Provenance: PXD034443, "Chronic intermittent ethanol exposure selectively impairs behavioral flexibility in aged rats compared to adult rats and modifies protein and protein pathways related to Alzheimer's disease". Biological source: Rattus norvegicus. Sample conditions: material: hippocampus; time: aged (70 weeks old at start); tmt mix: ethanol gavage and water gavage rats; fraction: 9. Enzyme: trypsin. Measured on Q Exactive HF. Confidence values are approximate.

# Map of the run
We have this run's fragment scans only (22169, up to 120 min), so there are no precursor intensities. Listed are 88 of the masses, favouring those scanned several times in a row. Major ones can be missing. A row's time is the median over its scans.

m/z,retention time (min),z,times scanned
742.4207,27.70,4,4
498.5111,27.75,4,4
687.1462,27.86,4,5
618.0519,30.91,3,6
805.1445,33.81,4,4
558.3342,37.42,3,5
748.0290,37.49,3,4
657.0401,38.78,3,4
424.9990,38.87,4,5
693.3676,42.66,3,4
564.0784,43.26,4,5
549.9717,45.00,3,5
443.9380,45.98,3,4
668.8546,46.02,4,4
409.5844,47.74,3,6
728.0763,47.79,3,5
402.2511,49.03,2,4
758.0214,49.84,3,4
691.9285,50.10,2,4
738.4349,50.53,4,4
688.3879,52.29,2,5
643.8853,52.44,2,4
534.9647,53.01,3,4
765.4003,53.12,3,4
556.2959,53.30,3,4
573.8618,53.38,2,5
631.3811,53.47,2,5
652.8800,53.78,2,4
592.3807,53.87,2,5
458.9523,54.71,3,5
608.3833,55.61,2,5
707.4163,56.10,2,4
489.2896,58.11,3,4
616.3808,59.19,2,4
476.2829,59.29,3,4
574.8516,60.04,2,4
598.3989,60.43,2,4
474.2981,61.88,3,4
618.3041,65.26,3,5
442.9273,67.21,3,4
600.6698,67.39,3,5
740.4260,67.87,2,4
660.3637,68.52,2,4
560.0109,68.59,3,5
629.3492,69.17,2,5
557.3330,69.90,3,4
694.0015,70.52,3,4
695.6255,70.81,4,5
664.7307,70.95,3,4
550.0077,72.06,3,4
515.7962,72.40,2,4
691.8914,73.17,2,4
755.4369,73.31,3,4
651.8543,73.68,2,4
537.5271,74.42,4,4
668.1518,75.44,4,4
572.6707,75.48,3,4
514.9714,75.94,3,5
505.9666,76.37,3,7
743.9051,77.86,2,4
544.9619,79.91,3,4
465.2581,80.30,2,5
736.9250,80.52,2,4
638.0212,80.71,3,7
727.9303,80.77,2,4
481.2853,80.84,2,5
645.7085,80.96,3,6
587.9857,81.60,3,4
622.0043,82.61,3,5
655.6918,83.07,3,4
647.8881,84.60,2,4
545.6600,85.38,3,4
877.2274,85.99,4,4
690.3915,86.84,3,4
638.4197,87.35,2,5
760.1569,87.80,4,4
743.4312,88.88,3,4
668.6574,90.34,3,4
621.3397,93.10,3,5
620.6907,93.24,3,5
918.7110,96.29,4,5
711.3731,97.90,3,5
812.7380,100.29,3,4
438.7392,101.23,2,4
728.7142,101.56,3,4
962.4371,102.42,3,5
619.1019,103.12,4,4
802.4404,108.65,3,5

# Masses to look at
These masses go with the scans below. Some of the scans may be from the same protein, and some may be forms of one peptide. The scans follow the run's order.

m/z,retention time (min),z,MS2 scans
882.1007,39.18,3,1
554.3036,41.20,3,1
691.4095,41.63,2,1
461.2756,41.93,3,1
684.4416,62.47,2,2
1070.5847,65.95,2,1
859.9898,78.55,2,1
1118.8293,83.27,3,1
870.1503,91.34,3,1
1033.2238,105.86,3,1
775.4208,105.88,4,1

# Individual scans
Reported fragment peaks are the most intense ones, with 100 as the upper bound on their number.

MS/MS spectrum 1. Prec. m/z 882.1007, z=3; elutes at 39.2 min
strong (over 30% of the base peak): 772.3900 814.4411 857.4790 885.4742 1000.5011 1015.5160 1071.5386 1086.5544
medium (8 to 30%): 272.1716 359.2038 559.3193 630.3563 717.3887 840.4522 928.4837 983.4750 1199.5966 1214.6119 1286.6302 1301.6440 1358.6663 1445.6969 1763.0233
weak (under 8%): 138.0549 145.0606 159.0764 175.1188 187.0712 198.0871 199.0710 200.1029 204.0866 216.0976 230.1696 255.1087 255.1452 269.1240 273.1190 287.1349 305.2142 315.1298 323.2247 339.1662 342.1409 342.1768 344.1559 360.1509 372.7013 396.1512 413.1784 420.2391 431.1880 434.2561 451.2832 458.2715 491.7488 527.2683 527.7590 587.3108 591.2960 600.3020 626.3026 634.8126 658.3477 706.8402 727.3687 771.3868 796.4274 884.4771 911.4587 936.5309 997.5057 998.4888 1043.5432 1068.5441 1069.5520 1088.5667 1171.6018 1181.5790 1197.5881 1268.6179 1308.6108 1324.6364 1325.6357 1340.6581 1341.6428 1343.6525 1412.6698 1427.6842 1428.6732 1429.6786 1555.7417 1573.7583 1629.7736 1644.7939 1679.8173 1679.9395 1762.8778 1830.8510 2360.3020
Leading candidate: no peptide assigned

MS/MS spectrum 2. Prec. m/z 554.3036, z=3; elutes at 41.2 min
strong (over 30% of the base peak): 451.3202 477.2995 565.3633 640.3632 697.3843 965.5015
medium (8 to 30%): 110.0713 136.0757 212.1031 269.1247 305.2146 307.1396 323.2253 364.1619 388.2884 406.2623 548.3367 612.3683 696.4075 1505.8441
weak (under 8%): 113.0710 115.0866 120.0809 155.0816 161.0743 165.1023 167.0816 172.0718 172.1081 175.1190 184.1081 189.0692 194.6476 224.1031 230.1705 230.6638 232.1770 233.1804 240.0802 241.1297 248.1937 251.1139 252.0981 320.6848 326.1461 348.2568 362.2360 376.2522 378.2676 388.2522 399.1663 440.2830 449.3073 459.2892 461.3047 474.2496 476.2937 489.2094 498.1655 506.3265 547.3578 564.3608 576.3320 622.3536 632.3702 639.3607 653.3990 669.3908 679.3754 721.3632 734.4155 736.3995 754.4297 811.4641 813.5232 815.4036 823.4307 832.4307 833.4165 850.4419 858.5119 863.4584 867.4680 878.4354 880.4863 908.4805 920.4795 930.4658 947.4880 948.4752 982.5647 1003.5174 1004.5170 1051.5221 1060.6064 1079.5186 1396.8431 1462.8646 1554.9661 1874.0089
Leading candidate: [+304.2071]-TAYGPNGMNK[+304.2071] [almost certain, 99%]
From: T-complex protein 1 subunit theta (Cct8, D4ACB8)
Fragment ions:
* 451.3202 = y1
* 565.3633 = y2
* 696.4075 = y3
* 867.4680 = y5
* 406.2623 = b1
* 477.2995 = b2
* 640.3632 = b3
* 697.3843 = b4
* 908.4805 = b6
* 965.5015 = b7
* 548.3367 = y2-NH3
* 736.3995 = y4-NH3
* 850.4419 = y5-NH3
* 474.2496 = y6-NH3 2+
* 1004.5170 = y7-NH3
* 459.2892 = b2-H2O
* 622.3536 = b3-H2O
* 679.3754 = b4-H2O
* 947.4880 = b7-H2O
* 948.4752 = b7-NH3
* 1079.5186 = b8-NH3
* 378.2676 = a1
* 449.3073 = a2
* 612.3683 = a3
* 669.3908 = a4
* 880.4863 = a6
* 155.0816 = internal-GP
* 161.0743 = internal-GM-CO
* 172.0718 = internal-NG
* 184.1081 = internal-PN-CO
* 189.0692 = internal-GM
* 212.1031 = internal-PN
* 269.1247 = internal-GPN
* 326.1461 = internal-GPNG
* 136.0757 = Imm-Y
* 305.2146 = tag ion

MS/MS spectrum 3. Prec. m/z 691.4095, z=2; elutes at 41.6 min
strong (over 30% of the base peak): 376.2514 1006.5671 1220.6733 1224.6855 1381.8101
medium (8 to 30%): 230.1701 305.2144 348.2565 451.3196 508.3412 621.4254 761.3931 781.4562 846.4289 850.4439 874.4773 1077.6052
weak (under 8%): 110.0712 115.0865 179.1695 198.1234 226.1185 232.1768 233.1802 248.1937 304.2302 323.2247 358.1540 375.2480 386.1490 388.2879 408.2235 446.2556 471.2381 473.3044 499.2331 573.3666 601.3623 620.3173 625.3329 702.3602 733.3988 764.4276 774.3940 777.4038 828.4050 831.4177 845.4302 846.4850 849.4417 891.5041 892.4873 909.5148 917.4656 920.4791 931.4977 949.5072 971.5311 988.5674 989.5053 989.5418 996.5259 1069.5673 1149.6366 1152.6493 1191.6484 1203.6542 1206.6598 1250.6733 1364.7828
Leading candidate: [+304.2071]-APQC[+57.0215]LGK[+304.2071] [almost certain, 99%]
From: Heterogeneous nuclear ribonucleoprotein U (Hnrnpu, Q6IMY8)
Fragment ions:
* 451.3196 = y1
* 508.3412 = y2
* 621.4254 = y3
* 781.4562 = y4
* 909.5148 = y5
* 1006.5671 = y6
* 376.2514 = b1
* 473.3044 = b2
* 601.3623 = b3
* 761.3931 = b4
* 874.4773 = b5
* 931.4977 = b6
* 764.4276 = y4-NH3
* 892.4873 = y5-NH3
* 989.5418 = y6-NH3
* 348.2565 = a1
* 573.3666 = a3
* 733.3988 = a4
* 846.4850 = a5
* 1381.8101 = precursor
* 198.1234 = internal-PQ-CO
* 226.1185 = internal-PQ
* 386.1490 = internal-PQC[+57.0215]
* 499.2331 = internal-PQC[+57.0215]L
* 305.2144 = tag ion

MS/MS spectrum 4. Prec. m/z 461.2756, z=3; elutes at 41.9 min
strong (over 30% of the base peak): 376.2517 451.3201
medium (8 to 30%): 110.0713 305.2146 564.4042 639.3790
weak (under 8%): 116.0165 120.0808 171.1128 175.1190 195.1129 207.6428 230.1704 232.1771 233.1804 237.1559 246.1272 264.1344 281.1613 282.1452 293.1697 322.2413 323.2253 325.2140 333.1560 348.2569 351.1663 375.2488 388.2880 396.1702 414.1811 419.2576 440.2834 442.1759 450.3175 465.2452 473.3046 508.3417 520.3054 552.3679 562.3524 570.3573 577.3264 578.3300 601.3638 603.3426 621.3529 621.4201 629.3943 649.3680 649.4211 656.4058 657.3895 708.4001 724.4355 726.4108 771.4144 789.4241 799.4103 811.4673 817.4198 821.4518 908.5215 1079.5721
Same neutral mass as scan 3, at another charge and at about the same time. Recurring here: that scan's b1, b2, b3, y1, y2 and y3.
Leading candidate: [+304.2071]-APQC[+57.0215]LGK[+304.2071] [highly likely, 85%]
From: Heterogeneous nuclear ribonucleoprotein U (Hnrnpu, Q6IMY8)
Fragment ions:
* 451.3201 = y1
* 508.3417 = y2
* 621.4201 = y3
* 376.2517 = b1
* 473.3046 = b2
* 601.3638 = b3
* 348.2569 = a1
* 171.1128 = internal-LG
* 305.2146 = tag ion
Further peaks fit a co-eluting peptide: [+304.2071]-APPSC[+57.0215]IK[+304.2071] [z=3] - y2 564.4042, b3 570.3573, b4 657.3895, y3 724.4355, y4 811.4673, b5 817.4198, y5 908.5215

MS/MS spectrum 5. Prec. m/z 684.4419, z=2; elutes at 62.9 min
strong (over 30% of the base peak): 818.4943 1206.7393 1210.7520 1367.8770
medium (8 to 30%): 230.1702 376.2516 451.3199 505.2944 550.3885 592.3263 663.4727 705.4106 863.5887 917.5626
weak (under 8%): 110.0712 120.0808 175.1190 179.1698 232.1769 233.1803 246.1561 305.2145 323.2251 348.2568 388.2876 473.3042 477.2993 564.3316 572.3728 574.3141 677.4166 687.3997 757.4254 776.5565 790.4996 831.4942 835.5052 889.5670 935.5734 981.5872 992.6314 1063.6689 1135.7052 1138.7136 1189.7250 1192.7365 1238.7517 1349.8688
Leading candidate: [+304.2071]-AESLLVK[+304.2071] [almost certain, 99%]
From: Dedicator of cytokinesis 10 (Dock10, A0ABK0KZN9)
Fragment ions:
* 451.3199 = y1
* 550.3885 = y2
* 663.4727 = y3
* 776.5565 = y4
* 863.5887 = y5
* 992.6314 = y6
* 376.2516 = b1
* 505.2944 = b2
* 592.3263 = b3
* 705.4106 = b4
* 818.4943 = b5
* 917.5626 = b6
* 574.3141 = b3-H2O
* 687.3997 = b4-H2O
* 348.2568 = a1
* 477.2993 = a2
* 564.3316 = a3
* 677.4166 = a4
* 790.4996 = a5
* 889.5670 = a6
* 1367.8770 = precursor
* 305.2145 = tag ion

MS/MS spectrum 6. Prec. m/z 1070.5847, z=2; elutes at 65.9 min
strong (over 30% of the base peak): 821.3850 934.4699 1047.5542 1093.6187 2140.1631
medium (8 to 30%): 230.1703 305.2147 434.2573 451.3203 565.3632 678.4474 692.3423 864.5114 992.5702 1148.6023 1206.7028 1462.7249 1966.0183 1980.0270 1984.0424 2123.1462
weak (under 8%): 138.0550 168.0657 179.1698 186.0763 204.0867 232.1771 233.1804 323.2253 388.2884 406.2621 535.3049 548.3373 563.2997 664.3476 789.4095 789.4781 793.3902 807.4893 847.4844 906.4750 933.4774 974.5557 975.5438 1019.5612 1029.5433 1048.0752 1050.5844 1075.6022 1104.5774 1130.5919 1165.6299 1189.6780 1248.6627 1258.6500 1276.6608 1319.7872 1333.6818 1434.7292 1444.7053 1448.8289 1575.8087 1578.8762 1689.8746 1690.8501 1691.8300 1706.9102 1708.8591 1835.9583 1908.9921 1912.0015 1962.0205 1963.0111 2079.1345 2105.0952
Leading candidate: [+304.2071]-EEEELITQGELNK[+304.2071] [almost certain, 99%]
From: Acyl-CoA thioesterase 9 (Acot9, F7ETS0)
Fragment ions:
* 451.3203 = y1
* 565.3632 = y2
* 678.4474 = y3
* 807.4893 = y4
* 864.5114 = y5
* 992.5702 = y6
* 1093.6187 = y7
* 1206.7028 = y8
* 1319.7872 = y9
* 1448.8289 = y10
* 1706.9102 = y12
* 434.2573 = b1
* 563.2997 = b2
* 692.3423 = b3
* 821.3850 = b4
* 934.4699 = b5
* 1047.5542 = b6
* 1148.6023 = b7
* 1276.6608 = b8
* 1333.6818 = b9
* 1462.7249 = b10
* 1575.8087 = b11
* 548.3373 = y2-NH3
* 789.4781 = y4-H2O
* 847.4844 = y5-NH3
* 974.5557 = y6-H2O
* 975.5438 = y6-NH3
* 1075.6022 = y7-H2O
* 1189.6780 = y8-NH3
* 1029.5433 = b6-H2O
* 1130.5919 = b7-H2O
* 1258.6500 = b8-H2O
* 1444.7053 = b10-H2O
* 406.2621 = a1
* 535.3049 = a2
* 664.3476 = a3
* 793.3902 = a4
* 906.4750 = a5
* 1019.5612 = a6
* 1248.6627 = a8
* 1434.7292 = a10
* 2140.1631 = precursor
* 305.2147 = tag ion

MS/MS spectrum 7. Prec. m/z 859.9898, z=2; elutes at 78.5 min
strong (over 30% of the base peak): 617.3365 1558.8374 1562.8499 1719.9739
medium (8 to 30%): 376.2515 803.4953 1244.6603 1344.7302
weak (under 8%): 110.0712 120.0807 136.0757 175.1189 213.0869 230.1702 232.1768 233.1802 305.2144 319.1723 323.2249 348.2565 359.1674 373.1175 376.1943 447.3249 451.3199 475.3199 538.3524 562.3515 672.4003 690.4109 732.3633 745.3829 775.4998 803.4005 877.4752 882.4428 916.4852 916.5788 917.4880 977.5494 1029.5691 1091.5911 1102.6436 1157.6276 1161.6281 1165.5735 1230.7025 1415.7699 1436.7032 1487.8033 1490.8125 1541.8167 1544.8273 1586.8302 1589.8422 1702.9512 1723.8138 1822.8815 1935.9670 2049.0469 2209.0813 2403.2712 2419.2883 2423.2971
Leading candidate: [+304.2071]-AVSQLIADAGIGGSR [almost certain, 99%]
From: Dedicator of cytokinesis 10 (Dock10, A0ABK0KZN9)
Fragment ions:
* 175.1189 = y1
* 319.1723 = y3
* 376.1943 = y4
* 617.3365 = y7
* 732.3633 = y8
* 803.4005 = y9
* 916.4852 = y10
* 1029.5691 = y11
* 1157.6276 = y12
* 1244.6603 = y13
* 376.2515 = b1
* 475.3199 = b2
* 562.3515 = b3
* 690.4109 = b4
* 803.4953 = b5
* 916.5788 = b6
* 1102.6436 = b8
* 1230.7025 = b10
* 359.1674 = y4-NH3
* 672.4003 = b4-H2O
* 348.2565 = a1
* 447.3249 = a2
* 775.4998 = a5
* 305.2144 = tag ion

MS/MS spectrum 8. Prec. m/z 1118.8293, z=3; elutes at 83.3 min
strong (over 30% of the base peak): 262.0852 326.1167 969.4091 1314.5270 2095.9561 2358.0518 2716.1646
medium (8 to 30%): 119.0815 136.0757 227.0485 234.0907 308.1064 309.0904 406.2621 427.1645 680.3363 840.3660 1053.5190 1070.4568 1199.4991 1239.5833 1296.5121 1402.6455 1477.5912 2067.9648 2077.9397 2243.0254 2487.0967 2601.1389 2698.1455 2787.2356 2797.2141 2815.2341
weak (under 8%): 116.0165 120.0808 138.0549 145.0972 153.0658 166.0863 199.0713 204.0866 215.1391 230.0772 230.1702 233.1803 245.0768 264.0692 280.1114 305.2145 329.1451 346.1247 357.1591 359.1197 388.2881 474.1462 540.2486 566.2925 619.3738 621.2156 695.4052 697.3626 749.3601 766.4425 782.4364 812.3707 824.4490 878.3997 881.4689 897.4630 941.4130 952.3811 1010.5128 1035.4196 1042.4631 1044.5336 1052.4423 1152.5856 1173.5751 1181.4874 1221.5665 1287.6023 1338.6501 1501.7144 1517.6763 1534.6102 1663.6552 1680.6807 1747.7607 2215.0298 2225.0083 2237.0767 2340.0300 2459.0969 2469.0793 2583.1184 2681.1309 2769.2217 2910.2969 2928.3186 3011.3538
Leading candidate: [+304.2071]-TC[+57.0215]NC[+57.0215]ETEDYGEK[+304.2071]FDENDVITC[+57.0215]F [almost certain, 99%]
From: Heterogeneous nuclear ribonucleoprotein U (Hnrnpu, Q6IMY8)
Fragment ions:
* 166.0863 = y1
* 326.1167 = y2
* 427.1645 = y3
* 540.2486 = y4
* 406.2621 = b1
* 566.2925 = b2
* 680.3363 = b3
* 840.3660 = b4
* 969.4091 = b5
* 1070.4568 = b6
* 1199.4991 = b7
* 1314.5270 = b8
* 1477.5912 = b9
* 1534.6102 = b10
* 1663.6552 = b11
* 2095.9561 = b12
* 2243.0254 = b13
* 2358.0518 = b14
* 2487.0967 = b15
* 2601.1389 = b16
* 2716.1646 = b17
* 2815.2341 = b18
* 2928.3186 = b19
* 308.1064 = y2-H2O
* 952.3811 = b5-NH3
* 1052.4423 = b6-H2O
* 1181.4874 = b7-H2O
* 1296.5121 = b8-H2O
* 2077.9397 = b12-H2O
* 2225.0083 = b13-H2O
* 2340.0300 = b14-H2O
* 2469.0793 = b15-H2O
* 2583.1184 = b16-H2O
* 2698.1455 = b17-H2O
* 2797.2141 = b18-H2O
* 2910.2969 = b19-H2O
* 3011.3538 = b20-H2O
* 812.3707 = a4
* 941.4130 = a5
* 1042.4631 = a6
* 2067.9648 = a12
* 2215.0298 = a13
* 2459.0969 = a15
* 2787.2356 = a18
* 215.1391 = internal-IT
* 230.0772 = internal-ND
* 234.0907 = internal-TC[+57.0215]-CO
* 245.0768 = internal-ED
* 262.0852 = internal-TC[+57.0215]
* 329.1451 = internal-NDV
* 346.1247 = internal-TED
* 359.1197 = internal-DEN
* 474.1462 = internal-DEND
* 619.3738 = internal-GEK[+304.2071]
* 695.4052 = internal-K[+304.2071]FD
* 766.4425 = internal-GEK[+304.2071]F
* 782.4364 = internal-YGEK[+304.2071]
* 824.4490 = internal-EK[+304.2071]FD
* 120.0808 = Imm-F
* 136.0757 = Imm-Y
* 305.2145 = tag ion

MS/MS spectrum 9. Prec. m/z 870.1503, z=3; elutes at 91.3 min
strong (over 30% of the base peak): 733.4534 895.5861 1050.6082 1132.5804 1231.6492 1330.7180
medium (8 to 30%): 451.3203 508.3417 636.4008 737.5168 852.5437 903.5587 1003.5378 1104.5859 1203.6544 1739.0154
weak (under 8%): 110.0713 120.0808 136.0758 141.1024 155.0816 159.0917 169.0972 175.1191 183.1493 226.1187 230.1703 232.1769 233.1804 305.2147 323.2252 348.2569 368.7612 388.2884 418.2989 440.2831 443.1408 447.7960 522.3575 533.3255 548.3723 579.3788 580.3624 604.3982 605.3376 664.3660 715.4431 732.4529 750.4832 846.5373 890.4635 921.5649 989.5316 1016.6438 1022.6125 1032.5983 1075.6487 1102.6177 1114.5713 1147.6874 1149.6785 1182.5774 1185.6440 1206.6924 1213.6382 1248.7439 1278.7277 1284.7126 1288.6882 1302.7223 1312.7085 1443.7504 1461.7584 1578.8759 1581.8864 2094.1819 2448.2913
Leading candidate: [+304.2071]-K[+304.2071]DC[+47.9847]EVVMMIGLPGAGK[+304.2071] [highly likely, 90%]
From: Heterogeneous nuclear ribonucleoprotein U (Hnrnpu, Q6IMY8)
Fragment ions:
* 451.3203 = y1
* 508.3417 = y2
* 579.3788 = y3
* 636.4008 = y4
* 733.4534 = y5
* 846.5373 = y6
* 903.5587 = y7
* 1016.6438 = y8
* 1147.6874 = y9
* 1278.7277 = y10
* 737.5168 = b1
* 852.5437 = b2
* 1003.5378 = b3
* 1132.5804 = b4
* 1231.6492 = b5
* 1330.7180 = b6
* 1461.7584 = b7
* 1114.5713 = b4-H2O
* 1213.6382 = b5-H2O
* 1312.7085 = b6-H2O
* 1443.7504 = b7-H2O
* 1104.5859 = a4
* 1203.6544 = a5
* 1302.7223 = a6
* 155.0816 = internal-PG
* 226.1187 = internal-PGA
* 305.2147 = tag ion

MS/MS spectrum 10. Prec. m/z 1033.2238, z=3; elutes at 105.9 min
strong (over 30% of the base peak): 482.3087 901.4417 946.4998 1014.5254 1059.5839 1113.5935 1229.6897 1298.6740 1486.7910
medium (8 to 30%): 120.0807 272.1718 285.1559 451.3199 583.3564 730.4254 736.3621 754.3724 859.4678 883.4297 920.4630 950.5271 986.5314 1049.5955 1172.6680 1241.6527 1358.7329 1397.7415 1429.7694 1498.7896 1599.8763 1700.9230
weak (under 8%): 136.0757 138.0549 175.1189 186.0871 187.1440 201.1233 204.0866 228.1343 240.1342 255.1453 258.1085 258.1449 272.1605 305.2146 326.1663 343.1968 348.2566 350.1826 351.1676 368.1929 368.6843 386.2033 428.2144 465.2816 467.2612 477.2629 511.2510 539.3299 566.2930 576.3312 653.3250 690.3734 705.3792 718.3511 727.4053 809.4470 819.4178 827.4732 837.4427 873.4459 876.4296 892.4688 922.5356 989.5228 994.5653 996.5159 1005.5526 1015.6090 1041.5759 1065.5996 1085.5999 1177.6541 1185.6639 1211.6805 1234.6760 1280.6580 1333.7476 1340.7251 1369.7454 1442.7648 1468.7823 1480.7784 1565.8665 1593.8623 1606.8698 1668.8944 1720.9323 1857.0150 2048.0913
Leading candidate: [+304.2071]-GM[+15.9949]GSTFIVQGVTLGAEGIISEFTPLPR [almost certain, 98%]
From: Mitochondrial outer membrane protein SLC25A46 (Slc25a46, Q5EB62)
Fragment ions:
* 175.1189 = y1
* 272.1718 = y2
* 482.3087 = y4
* 583.3564 = y5
* 730.4254 = y6
* 859.4678 = y7
* 946.4998 = y8
* 1059.5839 = y9
* 1172.6680 = y10
* 1229.6897 = y11
* 1358.7329 = y12
* 1429.7694 = y13
* 1486.7910 = y14
* 1599.8763 = y15
* 1700.9230 = y16
* 1857.0150 = y18
* 566.2930 = b3
* 653.3250 = b4
* 754.3724 = b5
* 901.4417 = b6
* 1014.5254 = b7
* 1113.5935 = b8
* 1241.6527 = b9
* 1298.6740 = b10
* 1397.7415 = b11
* 1498.7896 = b12
* 1668.8944 = b14
* 255.1453 = y2-NH3
* 465.2816 = y4-NH3
* 1041.5759 = y9-H2O
* 1211.6805 = y11-H2O
* 1340.7251 = y12-H2O
* 1468.7823 = y14-H2O
* 690.3734 = b5-CH4SO
* 736.3621 = b5-H2O
* 837.4427 = b6-CH4SO
* 883.4297 = b6-H2O
* 950.5271 = b7-CH4SO
* 996.5159 = b7-H2O
* 1049.5955 = b8-CH4SO
* 1177.6541 = b9-CH4SO
* 1234.6760 = b10-CH4SO
* 1280.6580 = b10-H2O
* 1333.7476 = b11-CH4SO
* 1480.7784 = b12-H2O
* 1593.8623 = b13-H2O
* 873.4459 = a6
* 986.5314 = a7
* 1085.5999 = a8
* 1369.7454 = a11
* 186.0871 = internal-QG
* 201.1233 = internal-VT
* 228.1343 = internal-VQ
* 240.1342 = internal-GVT-H2O
* 258.1085 = internal-GAE
* 258.1449 = internal-GVT
* 272.1605 = internal-TLG
* 285.1559 = internal-VQG
* 343.1968 = internal-TLGA
* 386.2033 = internal-QGVT
* 120.0807 = Imm-F
* 305.2146 = tag ion

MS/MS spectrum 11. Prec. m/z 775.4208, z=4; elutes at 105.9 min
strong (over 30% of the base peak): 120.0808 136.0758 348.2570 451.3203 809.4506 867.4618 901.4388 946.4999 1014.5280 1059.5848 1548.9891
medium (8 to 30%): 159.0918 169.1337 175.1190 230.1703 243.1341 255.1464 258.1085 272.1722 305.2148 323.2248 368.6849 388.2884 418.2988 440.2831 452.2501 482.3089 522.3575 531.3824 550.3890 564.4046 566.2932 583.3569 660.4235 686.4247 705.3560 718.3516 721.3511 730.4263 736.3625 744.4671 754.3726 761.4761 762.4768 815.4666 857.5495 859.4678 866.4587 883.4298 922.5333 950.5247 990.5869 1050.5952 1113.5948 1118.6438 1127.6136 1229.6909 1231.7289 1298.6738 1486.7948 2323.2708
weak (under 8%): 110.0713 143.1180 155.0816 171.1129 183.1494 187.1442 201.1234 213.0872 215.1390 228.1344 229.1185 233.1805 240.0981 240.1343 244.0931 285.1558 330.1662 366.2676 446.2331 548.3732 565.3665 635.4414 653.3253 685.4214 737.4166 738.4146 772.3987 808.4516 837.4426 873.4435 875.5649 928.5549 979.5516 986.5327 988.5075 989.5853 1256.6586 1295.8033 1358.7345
Leading candidate: [+304.2071]-GM[+15.9949]GSTFIVQGVTLGAEGIISEFTPLPR via the M+1 peak [almost certain, 99%]
From: Mitochondrial outer membrane protein SLC25A46 (Slc25a46, Q5EB62)
Fragment ions:
* 175.1190 = y1
* 272.1722 = y2
* 482.3089 = y4
* 583.3569 = y5
* 730.4263 = y6
* 859.4678 = y7
* 946.4999 = y8
* 1059.5848 = y9
* 1229.6909 = y11
* 1358.7345 = y12
* 1486.7948 = y14
* 566.2932 = b3
* 653.3253 = b4
* 754.3726 = b5
* 901.4388 = b6
* 1014.5280 = b7
* 1113.5948 = b8
* 1298.6738 = b10
* 255.1464 = y2-NH3
* 736.3625 = b5-H2O
* 837.4426 = b6-CH4SO
* 883.4298 = b6-H2O
* 950.5247 = b7-CH4SO
* 873.4435 = a6
* 986.5327 = a7
* 240.0981 = internal-GAE-H2O
* 258.1085 = internal-GAE
* 285.1558 = internal-VQG
* 330.1662 = internal-ISE
* 120.0808 = Imm-F
* 305.2148 = tag ion

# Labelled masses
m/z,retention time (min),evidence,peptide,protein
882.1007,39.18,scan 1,no label,-
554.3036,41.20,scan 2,[+304.2071]-TAYGPNGMNK[+304.2071],Cct8
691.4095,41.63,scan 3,[+304.2071]-APQC[+57.0215]LGK[+304.2071],Hnrnpu
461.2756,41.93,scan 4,[+304.2071]-APQC[+57.0215]LGK[+304.2071],Hnrnpu
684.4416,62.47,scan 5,[+304.2071]-AESLLVK[+304.2071],Dock10
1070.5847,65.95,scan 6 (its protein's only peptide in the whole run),[+304.2071]-EEEELITQGELNK[+304.2071],Acot9 (rests on one peptide)
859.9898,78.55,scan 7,[+304.2071]-AVSQLIADAGIGGSR,Dock10
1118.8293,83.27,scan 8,[+304.2071]-TC[+57.0215]NC[+57.0215]ETEDYGEK[+304.2071]FDENDVITC[+57.0215]F,Hnrnpu
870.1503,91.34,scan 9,[+304.2071]-K[+304.2071]DC[+47.9847]EVVMMIGLPGAGK[+304.2071],Hnrnpu
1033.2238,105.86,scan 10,[+304.2071]-GM[+15.9949]GSTFIVQGVTLGAEGIISEFTPLPR,Slc25a46
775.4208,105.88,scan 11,[+304.2071]-GM[+15.9949]GSTFIVQGVTLGAEGIISEFTPLPR via the M+1 peak,Slc25a46

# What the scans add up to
- Scans 3, 4, 8 and 9: 3 peptides of Heterogeneous nuclear ribonucleoprotein U (Hnrnpu, Q6IMY8). These scans cover residues 362-383, 469-484 and 533-539 of its 798 residues.
- Scans 5 and 7: 2 peptides of Dedicator of cytokinesis 10 (Dock10, A0ABK0KZN9). These scans cover residues 117-123 and 1626-1640 of its 2209 residues.